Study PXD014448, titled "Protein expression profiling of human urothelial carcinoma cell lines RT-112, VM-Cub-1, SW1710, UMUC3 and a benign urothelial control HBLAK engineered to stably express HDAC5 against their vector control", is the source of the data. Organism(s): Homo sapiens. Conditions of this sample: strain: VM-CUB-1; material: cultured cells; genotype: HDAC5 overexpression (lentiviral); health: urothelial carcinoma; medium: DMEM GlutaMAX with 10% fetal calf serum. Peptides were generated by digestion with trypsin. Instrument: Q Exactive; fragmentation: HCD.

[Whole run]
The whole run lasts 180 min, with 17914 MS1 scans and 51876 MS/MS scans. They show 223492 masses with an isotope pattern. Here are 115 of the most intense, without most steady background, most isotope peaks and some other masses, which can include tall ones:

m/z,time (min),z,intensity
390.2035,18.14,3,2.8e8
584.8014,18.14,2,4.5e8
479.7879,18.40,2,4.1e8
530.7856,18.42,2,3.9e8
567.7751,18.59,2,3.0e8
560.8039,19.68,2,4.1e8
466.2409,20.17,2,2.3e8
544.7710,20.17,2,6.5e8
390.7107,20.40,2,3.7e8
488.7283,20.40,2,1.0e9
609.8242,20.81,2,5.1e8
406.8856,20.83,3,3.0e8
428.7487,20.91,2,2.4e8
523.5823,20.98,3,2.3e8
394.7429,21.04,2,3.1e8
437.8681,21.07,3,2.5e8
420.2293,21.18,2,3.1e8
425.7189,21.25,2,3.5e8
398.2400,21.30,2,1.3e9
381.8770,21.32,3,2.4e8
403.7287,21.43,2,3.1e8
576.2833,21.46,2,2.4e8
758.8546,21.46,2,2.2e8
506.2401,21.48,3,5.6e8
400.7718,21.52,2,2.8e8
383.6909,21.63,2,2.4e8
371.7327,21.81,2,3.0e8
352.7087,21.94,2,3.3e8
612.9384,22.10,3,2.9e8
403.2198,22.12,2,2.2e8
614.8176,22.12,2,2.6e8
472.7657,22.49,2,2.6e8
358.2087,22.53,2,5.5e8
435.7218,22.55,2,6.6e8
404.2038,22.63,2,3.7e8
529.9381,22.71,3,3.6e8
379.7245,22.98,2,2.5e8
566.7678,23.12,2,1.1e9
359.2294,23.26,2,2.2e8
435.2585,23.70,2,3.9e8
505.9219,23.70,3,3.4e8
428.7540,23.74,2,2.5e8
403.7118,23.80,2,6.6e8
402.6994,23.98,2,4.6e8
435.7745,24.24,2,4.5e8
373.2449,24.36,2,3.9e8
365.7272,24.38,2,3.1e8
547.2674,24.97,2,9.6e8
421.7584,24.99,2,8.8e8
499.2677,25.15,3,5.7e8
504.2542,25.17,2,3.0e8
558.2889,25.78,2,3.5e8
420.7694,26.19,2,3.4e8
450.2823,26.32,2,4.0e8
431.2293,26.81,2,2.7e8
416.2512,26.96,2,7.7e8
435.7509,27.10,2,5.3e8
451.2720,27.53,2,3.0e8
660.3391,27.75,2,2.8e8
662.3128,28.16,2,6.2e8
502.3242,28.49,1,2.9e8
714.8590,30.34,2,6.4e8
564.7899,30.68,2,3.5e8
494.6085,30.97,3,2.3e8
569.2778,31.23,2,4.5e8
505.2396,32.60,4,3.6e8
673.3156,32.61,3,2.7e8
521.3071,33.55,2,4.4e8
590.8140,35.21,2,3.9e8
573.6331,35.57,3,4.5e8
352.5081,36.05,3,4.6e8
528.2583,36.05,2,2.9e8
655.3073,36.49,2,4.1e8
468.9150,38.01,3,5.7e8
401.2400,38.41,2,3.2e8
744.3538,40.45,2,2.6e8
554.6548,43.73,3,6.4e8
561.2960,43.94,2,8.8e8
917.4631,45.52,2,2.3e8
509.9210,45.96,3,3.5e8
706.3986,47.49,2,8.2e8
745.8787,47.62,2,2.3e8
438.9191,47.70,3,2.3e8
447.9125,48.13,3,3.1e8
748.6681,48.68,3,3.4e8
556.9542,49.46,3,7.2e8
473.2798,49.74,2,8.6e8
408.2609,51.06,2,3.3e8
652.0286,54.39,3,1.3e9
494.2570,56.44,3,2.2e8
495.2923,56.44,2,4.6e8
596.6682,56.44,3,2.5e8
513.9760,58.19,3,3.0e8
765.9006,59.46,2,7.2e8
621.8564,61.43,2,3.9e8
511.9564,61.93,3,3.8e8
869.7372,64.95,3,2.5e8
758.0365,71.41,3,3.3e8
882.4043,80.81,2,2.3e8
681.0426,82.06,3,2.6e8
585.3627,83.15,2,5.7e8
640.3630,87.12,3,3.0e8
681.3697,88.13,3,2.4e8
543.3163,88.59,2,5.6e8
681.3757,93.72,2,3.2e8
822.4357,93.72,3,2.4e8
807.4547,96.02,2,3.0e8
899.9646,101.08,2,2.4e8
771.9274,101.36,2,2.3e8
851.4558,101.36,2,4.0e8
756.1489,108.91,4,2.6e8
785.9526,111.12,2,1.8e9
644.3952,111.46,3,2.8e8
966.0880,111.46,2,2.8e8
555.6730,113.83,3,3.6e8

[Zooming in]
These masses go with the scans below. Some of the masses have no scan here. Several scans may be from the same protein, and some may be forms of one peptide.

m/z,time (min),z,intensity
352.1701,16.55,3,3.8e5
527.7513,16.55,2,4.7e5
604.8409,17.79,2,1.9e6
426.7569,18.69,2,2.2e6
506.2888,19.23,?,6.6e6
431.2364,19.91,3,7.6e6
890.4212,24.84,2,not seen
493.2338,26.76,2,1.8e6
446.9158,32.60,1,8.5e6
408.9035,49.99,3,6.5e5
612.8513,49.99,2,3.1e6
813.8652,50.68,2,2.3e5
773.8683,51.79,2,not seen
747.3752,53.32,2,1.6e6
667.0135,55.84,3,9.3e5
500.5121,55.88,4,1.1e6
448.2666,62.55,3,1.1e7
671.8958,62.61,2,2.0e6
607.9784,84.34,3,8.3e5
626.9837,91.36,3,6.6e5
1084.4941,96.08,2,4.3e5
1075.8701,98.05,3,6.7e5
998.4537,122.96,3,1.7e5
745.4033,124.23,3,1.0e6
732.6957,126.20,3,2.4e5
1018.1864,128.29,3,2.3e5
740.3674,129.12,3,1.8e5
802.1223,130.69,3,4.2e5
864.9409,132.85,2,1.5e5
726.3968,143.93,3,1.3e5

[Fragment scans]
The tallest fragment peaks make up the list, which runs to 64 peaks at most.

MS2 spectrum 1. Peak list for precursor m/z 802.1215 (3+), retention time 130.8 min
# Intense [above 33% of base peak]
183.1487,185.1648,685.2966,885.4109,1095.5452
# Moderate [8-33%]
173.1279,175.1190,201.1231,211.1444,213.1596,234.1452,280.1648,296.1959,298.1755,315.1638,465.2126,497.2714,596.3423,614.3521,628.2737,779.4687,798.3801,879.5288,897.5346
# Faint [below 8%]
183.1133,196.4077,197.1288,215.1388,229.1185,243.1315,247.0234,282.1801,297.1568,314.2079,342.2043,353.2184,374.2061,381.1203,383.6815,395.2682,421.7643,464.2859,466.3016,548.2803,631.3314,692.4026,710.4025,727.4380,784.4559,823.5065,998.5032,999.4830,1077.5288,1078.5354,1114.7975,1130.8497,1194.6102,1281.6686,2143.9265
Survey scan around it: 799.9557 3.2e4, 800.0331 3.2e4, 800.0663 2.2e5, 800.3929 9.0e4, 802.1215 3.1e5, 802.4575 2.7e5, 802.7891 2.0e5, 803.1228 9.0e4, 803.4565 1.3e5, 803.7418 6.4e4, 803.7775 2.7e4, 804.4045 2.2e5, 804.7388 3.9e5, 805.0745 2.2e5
What each peak is:
mz,ion
1095.5452,y10
885.4109,y8
685.2966,y6
185.1648,a2
183.1487,internal-PL-CO
465.2126,y4
213.1596,b2
201.1231,internal-VT
280.1648,internal-PLS-H2O
211.1444,internal-PL
798.3801,y7
628.2737,y5
897.5346,b9
315.1638,internal-TVN
234.1452,y2
298.1755,internal-PLS
173.1279,internal-VT-CO
879.5288,b9-H2O
296.1959,b3-H2O
596.3423,b6-H2O
614.3521,b6
548.2803,y10²⁺
1078.5354,y10-NH3
727.4380,b7
998.5032,y9
1281.6686,y12
197.1288,internal-VP
710.4025,b7-NH3
1077.5288,y10-H2O
381.1203,internal-GYC[Carbamidomethyl]
1194.6102,y11
183.1133,internal-VT-H2O
823.5065,b8-NH3
314.2079,b3
395.2682,b4-H2O
297.1568,internal-TVN-H2O
Sequence: IVTVNSILGIISVPLSIGYC[Carbamidomethyl]ASK (prob. 99%)
From: Dehydrogenase/reductase SDR family member 7 (DHRS7, Q9Y394)

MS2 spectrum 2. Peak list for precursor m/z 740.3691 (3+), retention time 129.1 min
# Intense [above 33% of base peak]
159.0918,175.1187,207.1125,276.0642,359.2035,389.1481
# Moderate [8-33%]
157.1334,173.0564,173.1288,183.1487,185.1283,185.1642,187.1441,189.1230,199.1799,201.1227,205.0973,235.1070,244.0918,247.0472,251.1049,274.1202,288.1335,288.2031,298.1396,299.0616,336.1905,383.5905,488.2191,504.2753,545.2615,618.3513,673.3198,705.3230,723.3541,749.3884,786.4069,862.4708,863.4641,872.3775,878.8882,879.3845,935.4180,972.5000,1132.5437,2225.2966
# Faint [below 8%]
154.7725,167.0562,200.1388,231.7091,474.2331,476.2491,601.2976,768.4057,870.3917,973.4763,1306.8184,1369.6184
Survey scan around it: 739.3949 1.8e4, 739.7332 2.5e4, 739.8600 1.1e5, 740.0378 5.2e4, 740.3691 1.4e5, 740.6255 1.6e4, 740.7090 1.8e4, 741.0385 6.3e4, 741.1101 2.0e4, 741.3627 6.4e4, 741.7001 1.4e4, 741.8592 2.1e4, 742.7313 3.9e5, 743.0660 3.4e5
What each peak is:
mz,ion
359.2035,y3
159.0918,W immonium
175.1187,y1
389.1481,b3
276.0642,b2
201.1227,internal-SL
488.2191,b4
1132.5437,y10
786.4069,y7
673.3198,y6
972.5000,y9
274.1202,internal-C[Carbamidomethyl]L
173.1288,internal-SL-CO
545.2615,y5
601.2976,b5
474.2331,y4
973.4763,b8
768.4057,y7-H2O
Sequence: DC[Carbamidomethyl]LVLVWSLC[Carbamidomethyl]SVLQADPSR with an M+1 precursor (prob. 99%)
From: WD repeat-containing protein 18 (WDR18, Q9BV38)

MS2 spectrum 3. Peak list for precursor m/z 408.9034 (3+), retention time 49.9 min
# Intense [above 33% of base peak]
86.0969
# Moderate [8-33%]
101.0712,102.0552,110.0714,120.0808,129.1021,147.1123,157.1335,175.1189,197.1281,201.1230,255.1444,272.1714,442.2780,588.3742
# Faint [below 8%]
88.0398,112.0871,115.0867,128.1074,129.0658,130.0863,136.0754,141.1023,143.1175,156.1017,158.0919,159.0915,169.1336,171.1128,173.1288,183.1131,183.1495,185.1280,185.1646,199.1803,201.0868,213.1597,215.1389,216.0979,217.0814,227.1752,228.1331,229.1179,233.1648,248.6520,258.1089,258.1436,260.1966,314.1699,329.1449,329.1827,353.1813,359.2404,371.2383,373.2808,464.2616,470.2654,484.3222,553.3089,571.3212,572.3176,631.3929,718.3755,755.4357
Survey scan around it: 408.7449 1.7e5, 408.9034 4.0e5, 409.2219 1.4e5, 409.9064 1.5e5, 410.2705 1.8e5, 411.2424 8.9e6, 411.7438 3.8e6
What each peak is:
mz,ion
86.0969,L/I immonium
175.1189,y1
272.1714,y2
102.0552,E immonium
255.1444,y2-NH3
442.2780,y4
101.0712,Q immonium
185.1646,a2
371.2383,y3
571.3212,y5
329.1449,internal-QEA
470.2654,b4
158.0919,y1-NH3
112.0871,R-NH3 immonium
213.1597,b2
314.1699,internal-EAL
553.3089,y5-H2O
755.4357,y7
Sequence: LVQEALEAVPR (prob. 99%)
From: Periodic tryptophan protein 2 homolog (PWP2, Q15269)

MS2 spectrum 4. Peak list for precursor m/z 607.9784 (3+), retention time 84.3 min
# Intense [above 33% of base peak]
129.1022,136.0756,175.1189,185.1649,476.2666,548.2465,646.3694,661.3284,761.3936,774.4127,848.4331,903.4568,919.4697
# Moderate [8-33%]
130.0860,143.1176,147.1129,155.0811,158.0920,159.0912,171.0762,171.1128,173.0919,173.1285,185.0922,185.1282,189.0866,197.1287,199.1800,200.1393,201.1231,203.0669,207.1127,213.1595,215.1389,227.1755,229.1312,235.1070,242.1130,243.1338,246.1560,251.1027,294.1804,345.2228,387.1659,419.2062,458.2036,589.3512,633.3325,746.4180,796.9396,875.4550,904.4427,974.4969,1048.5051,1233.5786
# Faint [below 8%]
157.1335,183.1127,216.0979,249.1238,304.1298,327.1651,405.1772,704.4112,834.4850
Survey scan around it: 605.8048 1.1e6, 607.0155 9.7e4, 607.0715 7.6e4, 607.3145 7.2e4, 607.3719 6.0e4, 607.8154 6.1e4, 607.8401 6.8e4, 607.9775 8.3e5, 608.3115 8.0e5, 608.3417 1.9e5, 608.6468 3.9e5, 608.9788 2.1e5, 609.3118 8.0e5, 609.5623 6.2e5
What each peak is:
mz,ion
661.3284,b5
646.3694,y6
548.2465,b4
774.4127,b6
175.1189,y1
476.2666,y4
903.4568,b7
761.3936,y7
848.4331,y8
919.4697,y9
199.1800,internal-IL-CO
243.1338,internal-EI
345.2228,y3
746.4180,a6
246.1560,y2
215.1389,internal-EI-CO
633.3325,a5
227.1755,internal-IL
974.4969,b8
158.0920,y1-NH3
419.2062,b3
143.1176,internal-GI-CO
1048.5051,y10
203.0669,internal-SD
1233.5786,b11
171.1128,internal-GI
589.3512,y5
229.1312,y2-NH3
Sequence: RFDEILEASDGIMVAR (prob. 99%)
From: Pyruvate kinase PKM (PKM, P14618)

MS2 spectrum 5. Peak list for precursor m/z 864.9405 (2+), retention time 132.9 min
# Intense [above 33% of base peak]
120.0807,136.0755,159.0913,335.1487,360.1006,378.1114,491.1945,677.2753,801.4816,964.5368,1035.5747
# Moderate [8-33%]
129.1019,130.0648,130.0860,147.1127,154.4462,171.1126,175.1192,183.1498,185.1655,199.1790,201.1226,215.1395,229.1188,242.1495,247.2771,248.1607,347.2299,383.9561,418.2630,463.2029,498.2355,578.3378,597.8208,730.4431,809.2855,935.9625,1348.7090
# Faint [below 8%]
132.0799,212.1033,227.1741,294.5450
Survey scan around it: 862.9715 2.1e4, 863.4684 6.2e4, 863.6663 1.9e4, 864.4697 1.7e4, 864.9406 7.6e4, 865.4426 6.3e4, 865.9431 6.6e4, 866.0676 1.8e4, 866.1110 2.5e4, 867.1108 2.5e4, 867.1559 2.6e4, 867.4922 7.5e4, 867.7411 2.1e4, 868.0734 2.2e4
What each peak is:
mz,ion
120.0807,F immonium
159.0913,W immonium
136.0755,Y immonium
964.5368,y9
1035.5747,y10
801.4816,y8
347.2299,y3
418.2630,y4
242.1495,internal-QL
248.1607,y2
130.0860,y1-NH3
129.1019,y1-H2O
147.1127,y1
201.1226,internal-VT
171.1126,internal-AV
730.4431,y7
Sequence: C[Carbamidomethyl]SFLWAYAAQLAVTK (prob. 99%)
From: Putative E3 ubiquitin-protein ligase UBR7 (UBR7, Q8N806)

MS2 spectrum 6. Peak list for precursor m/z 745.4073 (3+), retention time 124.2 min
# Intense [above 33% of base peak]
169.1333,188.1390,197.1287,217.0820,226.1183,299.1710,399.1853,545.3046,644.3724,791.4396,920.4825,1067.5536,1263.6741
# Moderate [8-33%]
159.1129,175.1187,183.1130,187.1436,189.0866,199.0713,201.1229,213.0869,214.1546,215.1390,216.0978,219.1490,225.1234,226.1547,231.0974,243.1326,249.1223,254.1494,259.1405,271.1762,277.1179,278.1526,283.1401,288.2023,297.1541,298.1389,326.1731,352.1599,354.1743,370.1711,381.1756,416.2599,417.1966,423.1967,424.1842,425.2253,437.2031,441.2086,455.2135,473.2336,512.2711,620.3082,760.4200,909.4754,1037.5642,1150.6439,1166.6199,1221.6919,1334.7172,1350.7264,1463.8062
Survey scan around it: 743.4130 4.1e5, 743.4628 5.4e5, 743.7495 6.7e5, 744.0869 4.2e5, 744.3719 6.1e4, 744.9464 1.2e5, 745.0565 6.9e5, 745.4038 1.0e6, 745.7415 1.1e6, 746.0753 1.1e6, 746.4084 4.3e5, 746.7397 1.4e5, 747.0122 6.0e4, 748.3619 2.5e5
What each peak is:
mz,ion
299.1710,b2
278.1526,y2
425.2253,y3
1037.5642,y8
1350.7264,y11
1221.6919,y10
909.4754,y7
1463.8062,y12
271.1762,a2
1150.6439,y9
Sequence: [Carbamidomethyl]-LQLETEIEALKEELLFMK (prob. 35%)
From: Keratin, type I cytoskeletal 18 (KRT18, P05783) (or a close relative), if the peptide is right

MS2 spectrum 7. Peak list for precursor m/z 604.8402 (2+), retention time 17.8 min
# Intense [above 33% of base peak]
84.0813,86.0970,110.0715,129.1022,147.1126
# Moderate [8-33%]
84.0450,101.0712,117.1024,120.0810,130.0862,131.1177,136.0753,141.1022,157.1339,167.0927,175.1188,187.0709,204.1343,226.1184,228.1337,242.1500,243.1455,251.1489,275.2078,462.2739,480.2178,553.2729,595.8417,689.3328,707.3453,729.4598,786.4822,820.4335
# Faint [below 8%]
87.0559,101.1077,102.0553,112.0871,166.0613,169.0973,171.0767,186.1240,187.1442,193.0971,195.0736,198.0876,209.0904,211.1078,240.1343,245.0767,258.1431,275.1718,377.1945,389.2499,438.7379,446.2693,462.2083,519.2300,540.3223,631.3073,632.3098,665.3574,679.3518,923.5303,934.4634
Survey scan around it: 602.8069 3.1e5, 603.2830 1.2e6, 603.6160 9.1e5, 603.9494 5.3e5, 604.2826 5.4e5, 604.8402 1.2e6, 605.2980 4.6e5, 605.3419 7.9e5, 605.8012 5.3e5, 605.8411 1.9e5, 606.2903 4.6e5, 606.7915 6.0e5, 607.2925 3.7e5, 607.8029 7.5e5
What each peak is: -
Sequence: unidentified

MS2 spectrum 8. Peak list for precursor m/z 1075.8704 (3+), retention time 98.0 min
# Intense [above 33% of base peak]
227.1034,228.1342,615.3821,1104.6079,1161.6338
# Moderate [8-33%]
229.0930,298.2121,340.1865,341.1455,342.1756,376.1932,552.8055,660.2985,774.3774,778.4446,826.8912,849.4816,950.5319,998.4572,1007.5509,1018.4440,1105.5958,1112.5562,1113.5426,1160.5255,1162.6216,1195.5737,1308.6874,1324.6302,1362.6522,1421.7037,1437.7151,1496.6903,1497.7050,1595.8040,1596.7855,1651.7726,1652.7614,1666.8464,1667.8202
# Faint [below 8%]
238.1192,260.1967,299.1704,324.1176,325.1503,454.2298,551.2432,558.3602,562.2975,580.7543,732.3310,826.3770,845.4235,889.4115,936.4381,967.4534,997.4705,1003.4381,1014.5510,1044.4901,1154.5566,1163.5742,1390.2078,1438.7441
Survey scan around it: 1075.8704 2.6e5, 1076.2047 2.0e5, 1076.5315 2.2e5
What each peak is:
mz,ion
228.1342,b2
1667.8202,y14
1308.6874,y11
1596.7855,y13
1163.5742,y19²⁺
1154.5566,y19-H2O²⁺
260.1967,y2
Sequence: INYTYMLTRC[Carbamidomethyl]IQAC[Carbamidomethyl]KTNPEYIYAPLK with an M+1 precursor (prob. 55%)
From: NF-kappa-B-repressing factor (NKRF, O15226), if the peptide is right

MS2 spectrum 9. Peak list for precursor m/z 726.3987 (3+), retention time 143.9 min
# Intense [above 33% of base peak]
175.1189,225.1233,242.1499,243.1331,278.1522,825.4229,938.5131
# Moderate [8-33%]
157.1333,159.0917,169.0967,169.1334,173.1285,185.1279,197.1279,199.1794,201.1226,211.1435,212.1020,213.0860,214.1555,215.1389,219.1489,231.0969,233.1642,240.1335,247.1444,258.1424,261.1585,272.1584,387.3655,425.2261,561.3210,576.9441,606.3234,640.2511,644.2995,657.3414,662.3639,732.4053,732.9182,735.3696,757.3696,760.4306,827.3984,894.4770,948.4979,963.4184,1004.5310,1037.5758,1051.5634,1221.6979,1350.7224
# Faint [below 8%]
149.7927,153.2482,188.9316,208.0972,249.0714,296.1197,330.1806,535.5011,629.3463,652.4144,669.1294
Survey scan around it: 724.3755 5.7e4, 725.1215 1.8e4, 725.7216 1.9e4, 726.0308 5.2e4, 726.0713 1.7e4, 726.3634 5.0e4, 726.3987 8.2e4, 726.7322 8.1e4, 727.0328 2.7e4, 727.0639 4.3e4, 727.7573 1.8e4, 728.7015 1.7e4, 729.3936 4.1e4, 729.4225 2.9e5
What each peak is:
mz,ion
242.1499,b2
225.1233,b2-NH3
278.1522,y2
1221.6979,y10
1350.7224,y11
1037.5758,y8
732.4053,y12²⁺
214.1555,a2
425.2261,y3
Sequence: LQLETEIEALKEELLFMK (prob. 90%)
From: Keratin, type I cytoskeletal 18 (KRT18, P05783) (or a close relative)

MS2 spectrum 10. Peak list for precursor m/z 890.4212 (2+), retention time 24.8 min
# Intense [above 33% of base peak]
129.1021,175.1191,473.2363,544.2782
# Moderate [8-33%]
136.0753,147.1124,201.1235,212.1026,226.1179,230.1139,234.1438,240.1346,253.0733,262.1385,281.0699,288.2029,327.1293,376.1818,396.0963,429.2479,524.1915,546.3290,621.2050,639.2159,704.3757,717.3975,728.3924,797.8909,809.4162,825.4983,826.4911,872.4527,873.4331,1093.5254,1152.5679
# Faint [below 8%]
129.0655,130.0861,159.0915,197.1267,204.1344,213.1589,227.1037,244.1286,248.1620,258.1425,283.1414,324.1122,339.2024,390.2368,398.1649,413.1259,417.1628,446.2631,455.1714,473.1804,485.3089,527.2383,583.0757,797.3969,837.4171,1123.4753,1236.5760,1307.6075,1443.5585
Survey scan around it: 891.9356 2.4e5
What each peak is:
mz,ion
473.2363,y4
129.1021,y1-H2O
544.2782,y5
147.1124,y1
639.2159,b5
396.0963,b3
281.0699,b2
327.1293,internal-PND
262.1385,y2
253.0733,a2
621.2050,b5-H2O
376.1818,y3
728.3924,y7
524.1915,b4
240.1346,internal-SVA-H2O
398.1649,internal-APND
1307.6075,b12
283.1414,internal-APN
1123.4753,b10
130.0861,y1-NH3
244.1286,y2-H2O
1236.5760,b11
527.2383,y5-NH3
258.1425,internal-SVA
Sequence: C[Pyro-carbamidomethyl]HDKDINSVAIAPNDK (prob. 75%)
From: Transducin beta-like protein 3 (TBL3, Q12788), if the peptide is right

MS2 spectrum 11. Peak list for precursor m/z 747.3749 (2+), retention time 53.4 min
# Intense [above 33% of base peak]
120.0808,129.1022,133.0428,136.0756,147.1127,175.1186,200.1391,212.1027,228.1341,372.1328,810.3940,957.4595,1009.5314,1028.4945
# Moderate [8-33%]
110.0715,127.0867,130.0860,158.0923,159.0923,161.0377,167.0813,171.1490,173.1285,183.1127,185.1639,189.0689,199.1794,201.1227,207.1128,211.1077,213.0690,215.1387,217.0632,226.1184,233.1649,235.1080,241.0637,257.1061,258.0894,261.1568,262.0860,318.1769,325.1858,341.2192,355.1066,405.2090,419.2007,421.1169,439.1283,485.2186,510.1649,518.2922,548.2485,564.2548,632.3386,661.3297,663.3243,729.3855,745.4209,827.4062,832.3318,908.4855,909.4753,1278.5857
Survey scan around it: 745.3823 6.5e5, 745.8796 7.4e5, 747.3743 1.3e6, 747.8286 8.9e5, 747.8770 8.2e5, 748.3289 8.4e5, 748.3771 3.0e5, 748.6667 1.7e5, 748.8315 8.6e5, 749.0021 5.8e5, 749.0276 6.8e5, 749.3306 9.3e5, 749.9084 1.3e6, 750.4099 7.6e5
What each peak is:
mz,ion
136.0756,Y immonium
129.1022,y1-H2O
372.1328,b3
147.1127,y1
1009.5314,y9
133.0428,a1
405.2090,y4
258.0894,b2
355.1066,b3-NH3
632.3386,y6
318.1769,y3
908.4855,y8
130.0860,y1-NH3
745.4209,y7
261.1568,y2
518.2922,y5
485.2186,b4
325.1858,internal-PNL
341.2192,internal-LNL
Sequence: C[Carbamidomethyl]PNLTYLNLSGNK (prob. 99%)
From: Acidic leucine-rich nuclear phosphoprotein 32 family member E (ANP32E, Q9BTT0)

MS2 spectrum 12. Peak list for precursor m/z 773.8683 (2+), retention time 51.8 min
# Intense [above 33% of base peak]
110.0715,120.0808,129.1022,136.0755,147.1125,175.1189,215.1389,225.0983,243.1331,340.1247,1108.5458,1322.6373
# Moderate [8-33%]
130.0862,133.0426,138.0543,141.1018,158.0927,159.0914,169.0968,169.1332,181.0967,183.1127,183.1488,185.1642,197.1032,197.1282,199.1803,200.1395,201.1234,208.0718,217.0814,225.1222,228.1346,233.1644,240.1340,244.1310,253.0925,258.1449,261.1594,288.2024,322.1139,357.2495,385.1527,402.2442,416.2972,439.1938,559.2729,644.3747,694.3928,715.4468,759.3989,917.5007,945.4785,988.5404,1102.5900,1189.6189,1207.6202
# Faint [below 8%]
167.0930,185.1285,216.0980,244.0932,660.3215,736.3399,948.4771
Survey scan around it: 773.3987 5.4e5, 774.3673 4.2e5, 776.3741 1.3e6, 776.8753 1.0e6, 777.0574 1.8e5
What each peak is:
mz,ion
225.0983,b2
340.1247,b3
175.1189,y1
136.0755,Y immonium
1108.5458,y9
110.0715,H immonium
1322.6373,y11
945.4785,y8
644.3747,y6
439.1938,b4
402.2442,y4
1207.6202,y10
759.3989,y7
197.1032,a2
159.0914,W immonium
228.1346,internal-GAV
322.1139,b3-H2O
158.0927,y1-NH3
Sequence: SHDVYWDIEGAVR (prob. 99%)
From: GPI-anchor transamidase component PIGS (PIGS, Q96S52)

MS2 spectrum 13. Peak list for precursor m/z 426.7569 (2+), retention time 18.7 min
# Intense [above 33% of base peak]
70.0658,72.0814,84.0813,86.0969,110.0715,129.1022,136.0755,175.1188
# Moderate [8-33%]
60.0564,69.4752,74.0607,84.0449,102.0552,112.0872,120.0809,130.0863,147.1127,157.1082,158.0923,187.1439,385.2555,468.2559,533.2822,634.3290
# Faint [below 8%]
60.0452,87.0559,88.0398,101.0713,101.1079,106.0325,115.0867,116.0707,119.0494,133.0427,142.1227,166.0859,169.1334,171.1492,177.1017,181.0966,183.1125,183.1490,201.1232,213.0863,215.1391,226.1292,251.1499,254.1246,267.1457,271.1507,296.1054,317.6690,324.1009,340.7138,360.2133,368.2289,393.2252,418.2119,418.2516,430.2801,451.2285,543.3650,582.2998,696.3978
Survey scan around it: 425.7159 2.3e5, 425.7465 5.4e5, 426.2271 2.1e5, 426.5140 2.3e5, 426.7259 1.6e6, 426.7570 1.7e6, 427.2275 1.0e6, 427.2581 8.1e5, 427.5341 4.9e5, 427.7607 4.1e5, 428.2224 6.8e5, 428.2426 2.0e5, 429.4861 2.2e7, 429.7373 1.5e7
What each peak is:
mz,ion
86.0969,L/I immonium
70.0658,P immonium
72.0814,V immonium
175.1188,y1
385.2555,y3
468.2559,b4
112.0872,R-NH3 immonium
157.1082,y1-H2O
158.0923,y1-NH3
451.2285,b4-NH3
88.0398,D immonium
696.3978,y6
368.2289,y3-NH3
Sequence: RPVDPIR (prob. 85%)
From: ATP-dependent RNA helicase SUPV3L1, mitochondrial (SUPV3L1, Q8IYB8)

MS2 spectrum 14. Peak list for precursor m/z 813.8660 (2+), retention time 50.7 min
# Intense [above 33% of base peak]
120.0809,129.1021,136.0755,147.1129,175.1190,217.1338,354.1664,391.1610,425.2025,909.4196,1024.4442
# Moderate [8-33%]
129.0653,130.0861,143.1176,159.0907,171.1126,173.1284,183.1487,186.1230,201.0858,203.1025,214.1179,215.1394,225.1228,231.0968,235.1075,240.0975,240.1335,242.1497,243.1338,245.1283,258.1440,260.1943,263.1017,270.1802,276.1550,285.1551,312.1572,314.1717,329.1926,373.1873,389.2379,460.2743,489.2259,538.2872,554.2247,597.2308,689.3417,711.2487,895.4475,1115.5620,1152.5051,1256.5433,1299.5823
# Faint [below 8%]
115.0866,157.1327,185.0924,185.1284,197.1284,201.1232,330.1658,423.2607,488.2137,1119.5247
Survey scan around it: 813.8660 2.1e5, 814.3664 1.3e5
What each peak is:
mz,ion
120.0809,F immonium
391.1610,internal-FQD
136.0755,Y immonium
909.4196,y8
175.1190,y1
1024.4442,y9
1152.5051,y10
329.1926,y3
689.3417,y6
203.1025,a2
489.2259,y4
1299.5823,y11
231.0968,b2
373.1873,internal-PFQ
488.2137,internal-PFQD
Sequence: TEPFQDGYSLC[Carbamidomethyl]PGR (prob. 99%)
From: Serine/threonine-protein kinase 17A (STK17A, Q9UEE5)

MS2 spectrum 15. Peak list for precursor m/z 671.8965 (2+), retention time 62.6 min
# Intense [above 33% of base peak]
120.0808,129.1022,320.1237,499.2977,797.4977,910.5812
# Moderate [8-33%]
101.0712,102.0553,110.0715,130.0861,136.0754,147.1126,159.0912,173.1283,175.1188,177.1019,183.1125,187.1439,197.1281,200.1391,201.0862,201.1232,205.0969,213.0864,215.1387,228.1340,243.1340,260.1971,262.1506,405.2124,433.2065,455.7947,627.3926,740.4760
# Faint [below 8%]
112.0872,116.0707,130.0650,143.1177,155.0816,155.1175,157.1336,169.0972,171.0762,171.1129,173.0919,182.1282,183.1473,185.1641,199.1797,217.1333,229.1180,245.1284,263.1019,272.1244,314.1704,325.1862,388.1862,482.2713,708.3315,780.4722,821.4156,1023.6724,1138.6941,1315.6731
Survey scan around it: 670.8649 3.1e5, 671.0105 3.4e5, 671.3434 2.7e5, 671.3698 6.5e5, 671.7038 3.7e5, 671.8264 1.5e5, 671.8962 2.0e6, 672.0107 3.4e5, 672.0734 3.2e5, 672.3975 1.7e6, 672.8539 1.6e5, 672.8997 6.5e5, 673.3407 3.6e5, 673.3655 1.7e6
What each peak is:
mz,ion
320.1237,b3
797.4977,y7
910.5812,y8
120.0808,F immonium
499.2977,y4
175.1188,y1
205.0969,b2
627.3926,y5
177.1019,a2
201.1232,internal-DI-CO
200.1391,internal-VQ-CO
101.0712,Q immonium
455.7947,y8²⁺
405.2124,a4
433.2065,b4
740.4760,y6
228.1340,internal-VQ
197.1281,internal-PV
482.2713,y4-NH3
229.1180,internal-DI
1138.6941,y10
171.1129,internal-LG
325.1862,internal-PVQ
143.1177,internal-LG-CO
780.4722,y7-NH3
1023.6724,y9
112.0872,R-NH3 immonium
263.1019,internal-FD
Sequence: GFDILGIKPVQR (prob. 99%)
From: Arginine--tRNA ligase, cytoplasmic (RARS1, P54136)

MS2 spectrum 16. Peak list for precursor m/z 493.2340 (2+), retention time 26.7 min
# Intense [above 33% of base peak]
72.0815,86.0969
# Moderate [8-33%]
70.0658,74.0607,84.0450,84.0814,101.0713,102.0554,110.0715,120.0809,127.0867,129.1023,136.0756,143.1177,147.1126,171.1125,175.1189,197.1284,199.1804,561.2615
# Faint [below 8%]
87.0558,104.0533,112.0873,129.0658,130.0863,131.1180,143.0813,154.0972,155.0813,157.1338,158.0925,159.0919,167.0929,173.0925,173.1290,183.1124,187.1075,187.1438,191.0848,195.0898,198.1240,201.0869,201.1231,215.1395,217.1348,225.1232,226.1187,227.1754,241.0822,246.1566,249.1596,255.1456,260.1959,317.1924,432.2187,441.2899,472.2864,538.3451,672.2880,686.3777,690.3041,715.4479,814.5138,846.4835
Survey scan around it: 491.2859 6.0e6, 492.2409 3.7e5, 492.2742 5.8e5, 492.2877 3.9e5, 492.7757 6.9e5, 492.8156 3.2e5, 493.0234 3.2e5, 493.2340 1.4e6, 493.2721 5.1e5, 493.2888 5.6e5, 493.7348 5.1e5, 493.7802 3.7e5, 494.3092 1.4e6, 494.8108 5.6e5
What each peak is:
mz,ion
86.0969,L/I immonium
175.1189,y1
102.0554,E immonium
84.0450,a1
561.2615,y5
197.1284,a2
101.0713,Q immonium
317.1924,y3
432.2187,y4
690.3041,y6
672.2880,y6-H2O
158.0925,y1-NH3
225.1232,b2
246.1566,y2
112.0873,R-NH3 immonium
Sequence: [Gln->pyro-Glu]-QLAEEDAAR (prob. 99%)
From: Plectin (PLEC, Q15149)

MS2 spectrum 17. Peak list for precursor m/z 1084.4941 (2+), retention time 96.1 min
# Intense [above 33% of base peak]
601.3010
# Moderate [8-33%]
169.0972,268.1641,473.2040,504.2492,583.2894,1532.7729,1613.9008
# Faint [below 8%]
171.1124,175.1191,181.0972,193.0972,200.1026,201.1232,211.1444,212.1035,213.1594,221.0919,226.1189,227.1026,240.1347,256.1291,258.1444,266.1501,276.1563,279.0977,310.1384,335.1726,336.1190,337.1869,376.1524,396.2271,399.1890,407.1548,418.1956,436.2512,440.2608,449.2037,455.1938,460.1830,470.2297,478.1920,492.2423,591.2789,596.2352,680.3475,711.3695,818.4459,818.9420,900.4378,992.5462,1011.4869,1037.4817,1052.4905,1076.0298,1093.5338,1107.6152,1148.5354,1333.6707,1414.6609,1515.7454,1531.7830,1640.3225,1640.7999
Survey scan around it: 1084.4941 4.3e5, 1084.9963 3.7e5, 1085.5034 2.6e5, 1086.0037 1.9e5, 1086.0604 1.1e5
What each peak is:
mz,ion
601.3010,y5
504.2492,y4
583.2894,y5-H2O
455.1938,internal-PPME
336.1190,internal-GYD
200.1026,b3
407.1548,internal-AGYD
478.1920,b5
193.0972,internal-GY-CO
211.1444,internal-IP
1414.6609,y12
460.1830,b5-H2O
279.0977,internal-YD
221.0919,internal-GY
591.2789,b6
276.1563,y2
1093.5338,y9
449.2037,internal-GYDL
258.1444,y2-H2O
Sequence: AAGYDLYSAYDYTIPPMEK (prob. 90%)
From: Deoxyuridine 5'-triphosphate nucleotidohydrolase, mitochondrial (DUT, P33316)

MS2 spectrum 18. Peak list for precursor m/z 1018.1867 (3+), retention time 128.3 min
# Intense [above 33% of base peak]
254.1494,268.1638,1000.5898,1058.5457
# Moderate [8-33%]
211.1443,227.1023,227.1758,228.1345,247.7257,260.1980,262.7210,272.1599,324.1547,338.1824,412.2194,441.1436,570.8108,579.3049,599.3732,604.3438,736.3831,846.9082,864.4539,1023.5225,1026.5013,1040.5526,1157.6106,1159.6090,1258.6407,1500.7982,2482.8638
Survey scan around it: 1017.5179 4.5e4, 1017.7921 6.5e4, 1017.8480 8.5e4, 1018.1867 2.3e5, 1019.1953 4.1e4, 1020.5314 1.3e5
What each peak is:
mz,ion
1058.5457,b10
254.1494,internal-AIS-H2O
1258.6407,y11
579.3049,y10²⁺
412.2194,internal-PTNV
1040.5526,b10-H2O
1157.6106,b11
260.1980,y2
599.3732,y5
272.1599,internal-AIS
Sequence: FPTNVDLAISVAYC[Carbamidomethyl]LQTVTEDNPELLK with an M+2 precursor (prob. 55%)
From: HEAT repeat-containing protein 3 (HEATR3, Q7Z4Q2), if the peptide is right

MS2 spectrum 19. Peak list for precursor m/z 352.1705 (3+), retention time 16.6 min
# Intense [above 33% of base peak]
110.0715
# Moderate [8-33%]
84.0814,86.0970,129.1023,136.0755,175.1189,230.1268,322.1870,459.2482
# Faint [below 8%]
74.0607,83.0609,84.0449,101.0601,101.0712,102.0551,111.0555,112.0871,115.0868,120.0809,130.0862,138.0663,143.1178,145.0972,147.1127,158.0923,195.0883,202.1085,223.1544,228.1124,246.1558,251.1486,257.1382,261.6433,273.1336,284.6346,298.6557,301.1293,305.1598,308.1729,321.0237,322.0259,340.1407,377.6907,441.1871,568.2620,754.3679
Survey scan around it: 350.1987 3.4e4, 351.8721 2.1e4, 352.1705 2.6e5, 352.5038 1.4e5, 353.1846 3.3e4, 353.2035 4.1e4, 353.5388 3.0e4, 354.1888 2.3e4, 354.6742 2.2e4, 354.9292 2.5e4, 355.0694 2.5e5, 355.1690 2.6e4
What each peak is:
mz,ion
110.0715,H immonium
175.1189,y1
459.2482,y3
230.1268,y3²⁺
322.1870,y2
136.0755,Y immonium
74.0607,T immonium
301.1293,b2
273.1336,a2
298.6557,y4²⁺
120.0809,F immonium
441.1871,b4-H2O
377.6907,y6²⁺
158.0923,y1-NH3
112.0871,R-NH3 immonium
754.3679,y6
305.1598,y2-NH3
340.1407,b3-H2O
Sequence: HYGTHHFR (prob. 99%)
From: Transducin beta-like protein 3 (TBL3, Q12788)

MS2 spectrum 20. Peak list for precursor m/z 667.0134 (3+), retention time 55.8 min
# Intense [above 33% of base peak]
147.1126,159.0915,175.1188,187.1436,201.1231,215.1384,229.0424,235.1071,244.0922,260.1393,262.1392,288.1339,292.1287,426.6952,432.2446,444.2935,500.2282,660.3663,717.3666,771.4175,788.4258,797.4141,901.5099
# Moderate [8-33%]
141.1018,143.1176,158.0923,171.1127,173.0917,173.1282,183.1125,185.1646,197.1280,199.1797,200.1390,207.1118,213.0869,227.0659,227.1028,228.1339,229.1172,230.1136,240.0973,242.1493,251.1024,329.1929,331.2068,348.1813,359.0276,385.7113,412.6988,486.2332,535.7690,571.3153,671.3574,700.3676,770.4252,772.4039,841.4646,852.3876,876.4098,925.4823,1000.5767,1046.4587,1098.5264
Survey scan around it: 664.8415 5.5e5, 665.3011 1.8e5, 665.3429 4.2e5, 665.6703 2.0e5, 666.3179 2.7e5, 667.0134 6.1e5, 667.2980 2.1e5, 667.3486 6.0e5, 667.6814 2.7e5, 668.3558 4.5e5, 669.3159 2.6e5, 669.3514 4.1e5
What each peak is:
mz,ion
660.3663,y6
175.1188,y1
788.4258,y7
901.5099,y8
426.6952,b7²⁺
444.2935,y4
235.1071,b4-H2O²⁺
500.2282,b8²⁺
244.0922,b2
331.2068,y3
158.0923,y1-NH3
852.3876,b7
385.7113,y7-H2O²⁺
227.0659,b2-NH3
1098.5264,b9
1000.5767,y9
Sequence: DQDKVHEFVLQSELGVR (prob. 99%)
From: Leucine--tRNA ligase, mitochondrial (LARS2, Q15031)

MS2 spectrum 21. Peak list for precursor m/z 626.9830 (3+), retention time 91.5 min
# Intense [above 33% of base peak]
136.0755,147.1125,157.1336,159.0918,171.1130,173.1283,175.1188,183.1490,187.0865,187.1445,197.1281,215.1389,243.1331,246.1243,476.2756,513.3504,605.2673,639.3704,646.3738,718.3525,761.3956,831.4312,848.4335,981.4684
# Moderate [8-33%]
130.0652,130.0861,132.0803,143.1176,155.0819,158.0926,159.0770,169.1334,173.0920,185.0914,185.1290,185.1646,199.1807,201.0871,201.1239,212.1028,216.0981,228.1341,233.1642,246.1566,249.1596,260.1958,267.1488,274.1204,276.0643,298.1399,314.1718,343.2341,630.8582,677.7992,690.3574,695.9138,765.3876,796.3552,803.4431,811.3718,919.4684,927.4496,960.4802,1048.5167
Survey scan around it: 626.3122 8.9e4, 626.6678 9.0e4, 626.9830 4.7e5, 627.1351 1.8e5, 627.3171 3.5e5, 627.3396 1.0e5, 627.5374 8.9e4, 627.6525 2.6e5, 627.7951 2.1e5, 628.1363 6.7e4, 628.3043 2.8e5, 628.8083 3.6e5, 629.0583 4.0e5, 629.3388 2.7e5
Against scan 4, this peptide measures about 57.01 Da heavier. Recurring here: that scan's y1, y2, y6, y7, y8, y9 and y10. Shifted by that mass: scan 4's b4 to 605.2673, b5 to 718.3525, b6 to 831.4312, b7 to 960.4802.
What each peak is:
mz,ion
718.3525,b5
605.2673,b4
175.1188,y1
831.4312,b6
646.3738,y6
848.4335,y8
761.3956,y7
919.4684,y9
960.4802,b7
314.1718,internal-LEA
690.3574,a5
1048.5167,y10
158.0926,y1-NH3
803.4431,a6
246.1566,y2
Sequence: [Carbamidomethyl]-RFDEILEASDGIMVAR (prob. 65%)
From: Pyruvate kinase PKM (PKM, P14618), if the peptide is right

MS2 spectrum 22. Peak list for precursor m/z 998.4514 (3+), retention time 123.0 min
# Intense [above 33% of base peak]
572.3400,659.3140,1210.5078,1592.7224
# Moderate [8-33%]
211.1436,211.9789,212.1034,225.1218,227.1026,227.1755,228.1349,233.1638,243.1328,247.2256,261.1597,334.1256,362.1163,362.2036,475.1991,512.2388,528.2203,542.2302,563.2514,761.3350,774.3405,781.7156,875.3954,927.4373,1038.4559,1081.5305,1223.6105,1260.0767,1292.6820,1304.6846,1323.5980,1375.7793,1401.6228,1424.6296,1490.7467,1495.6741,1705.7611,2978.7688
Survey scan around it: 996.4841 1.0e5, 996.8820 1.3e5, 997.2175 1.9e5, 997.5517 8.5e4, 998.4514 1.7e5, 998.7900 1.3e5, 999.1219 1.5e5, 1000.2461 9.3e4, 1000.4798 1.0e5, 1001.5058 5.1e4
What each peak is:
mz,ion
1592.7224,y14
1210.5078,y10
659.3140,y5
362.1163,b3
1038.4559,y8
211.1436,internal-LP
475.1991,b4
761.3350,b7
774.3405,y6
875.3954,y7
1323.5980,y11
1401.6228,b13
1424.6296,y12
512.2388,y4
1495.6741,y13
1260.0767,y23²⁺
233.1638,internal-FI-CO
334.1256,a3
261.1597,internal-FI
Sequence: C[Pyro-carbamidomethyl]AFISQASATMHLPATIGDYTDFYSSR (prob. 70%)
From: Fumarylacetoacetase (FAH, P16930), if the peptide is right

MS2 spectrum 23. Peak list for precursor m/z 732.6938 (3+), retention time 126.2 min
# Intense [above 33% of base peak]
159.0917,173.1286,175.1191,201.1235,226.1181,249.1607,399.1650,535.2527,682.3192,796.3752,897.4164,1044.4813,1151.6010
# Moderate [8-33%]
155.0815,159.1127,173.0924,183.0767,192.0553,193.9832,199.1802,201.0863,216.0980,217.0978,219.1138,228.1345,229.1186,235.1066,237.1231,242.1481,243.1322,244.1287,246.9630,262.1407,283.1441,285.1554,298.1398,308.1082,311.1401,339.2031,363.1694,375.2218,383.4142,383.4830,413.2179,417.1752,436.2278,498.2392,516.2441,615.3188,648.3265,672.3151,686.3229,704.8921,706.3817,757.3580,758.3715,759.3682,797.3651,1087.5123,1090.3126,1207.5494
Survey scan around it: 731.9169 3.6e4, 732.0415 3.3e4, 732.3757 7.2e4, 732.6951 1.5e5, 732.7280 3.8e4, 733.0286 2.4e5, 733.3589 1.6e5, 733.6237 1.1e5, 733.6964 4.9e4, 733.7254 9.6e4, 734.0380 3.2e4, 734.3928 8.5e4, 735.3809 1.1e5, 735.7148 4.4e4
What each peak is:
mz,ion
535.2527,y4
1044.4813,y8
897.4164,y7
796.3752,y6
682.3192,y5
1207.5494,y9
173.0924,a2
516.2441,b5-H2O
201.0863,b2
375.2218,y3
262.1407,y2
244.1287,y2-H2O
417.1752,b4-H2O
759.3682,b8-H2O
615.3188,b6-H2O
183.0767,b2-H2O
Sequence: EAFSVVGSVLYFTNFC[Carbamidomethyl]LDK (prob. 99%)
From: Zinc finger CCHC domain-containing protein 8 (ZCCHC8, Q6NZY4)

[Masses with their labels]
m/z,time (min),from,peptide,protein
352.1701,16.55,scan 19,HYGTHHFR,TBL3
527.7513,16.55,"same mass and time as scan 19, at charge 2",HYGTHHFR,TBL3
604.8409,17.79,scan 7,unknown,-
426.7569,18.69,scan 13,RPVDPIR,SUPV3L1
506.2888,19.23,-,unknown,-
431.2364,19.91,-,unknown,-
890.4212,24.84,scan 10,C[Pyro-carbamidomethyl]HDKDINSVAIAPNDK (uncertain),"TBL3, if the peptide is right"
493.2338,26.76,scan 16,[Gln->pyro-Glu]-QLAEEDAAR,PLEC
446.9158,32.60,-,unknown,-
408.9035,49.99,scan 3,LVQEALEAVPR,PWP2
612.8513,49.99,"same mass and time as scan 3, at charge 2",LVQEALEAVPR,PWP2
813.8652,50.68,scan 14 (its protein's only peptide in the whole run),TEPFQDGYSLC[Carbamidomethyl]PGR,STK17A (rests on one peptide)
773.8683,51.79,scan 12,SHDVYWDIEGAVR,PIGS
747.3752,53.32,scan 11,C[Carbamidomethyl]PNLTYLNLSGNK,ANP32E
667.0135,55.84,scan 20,DQDKVHEFVLQSELGVR,LARS2
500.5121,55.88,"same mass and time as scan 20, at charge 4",DQDKVHEFVLQSELGVR,LARS2
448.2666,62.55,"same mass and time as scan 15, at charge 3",GFDILGIKPVQR,RARS1
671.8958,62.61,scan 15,GFDILGIKPVQR,RARS1
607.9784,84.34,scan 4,RFDEILEASDGIMVAR,PKM
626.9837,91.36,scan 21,[Carbamidomethyl]-RFDEILEASDGIMVAR (uncertain),"PKM, if the peptide is right"
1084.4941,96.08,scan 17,AAGYDLYSAYDYTIPPMEK,DUT
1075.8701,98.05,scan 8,INYTYMLTRC[Carbamidomethyl]IQAC[Carbamidomethyl]KTNPEYIYAPLK with an M+1 precursor (uncertain),"NKRF, if the peptide is right"
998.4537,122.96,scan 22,C[Pyro-carbamidomethyl]AFISQASATMHLPATIGDYTDFYSSR (uncertain),"FAH, if the peptide is right"
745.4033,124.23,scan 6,[Carbamidomethyl]-LQLETEIEALKEELLFMK (only a guess),"KRT18 (or a close relative), if the peptide is right"
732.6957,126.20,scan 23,EAFSVVGSVLYFTNFC[Carbamidomethyl]LDK,ZCCHC8
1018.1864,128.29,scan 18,FPTNVDLAISVAYC[Carbamidomethyl]LQTVTEDNPELLK with an M+2 precursor (uncertain),"HEATR3, if the peptide is right"
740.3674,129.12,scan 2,DC[Carbamidomethyl]LVLVWSLC[Carbamidomethyl]SVLQADPSR with an M+1 precursor,WDR18
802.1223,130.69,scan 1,IVTVNSILGIISVPLSIGYC[Carbamidomethyl]ASK,DHRS7
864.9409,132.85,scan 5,C[Carbamidomethyl]SFLWAYAAQLAVTK,UBR7
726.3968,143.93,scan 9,LQLETEIEALKEELLFMK,KRT18 (or a close relative)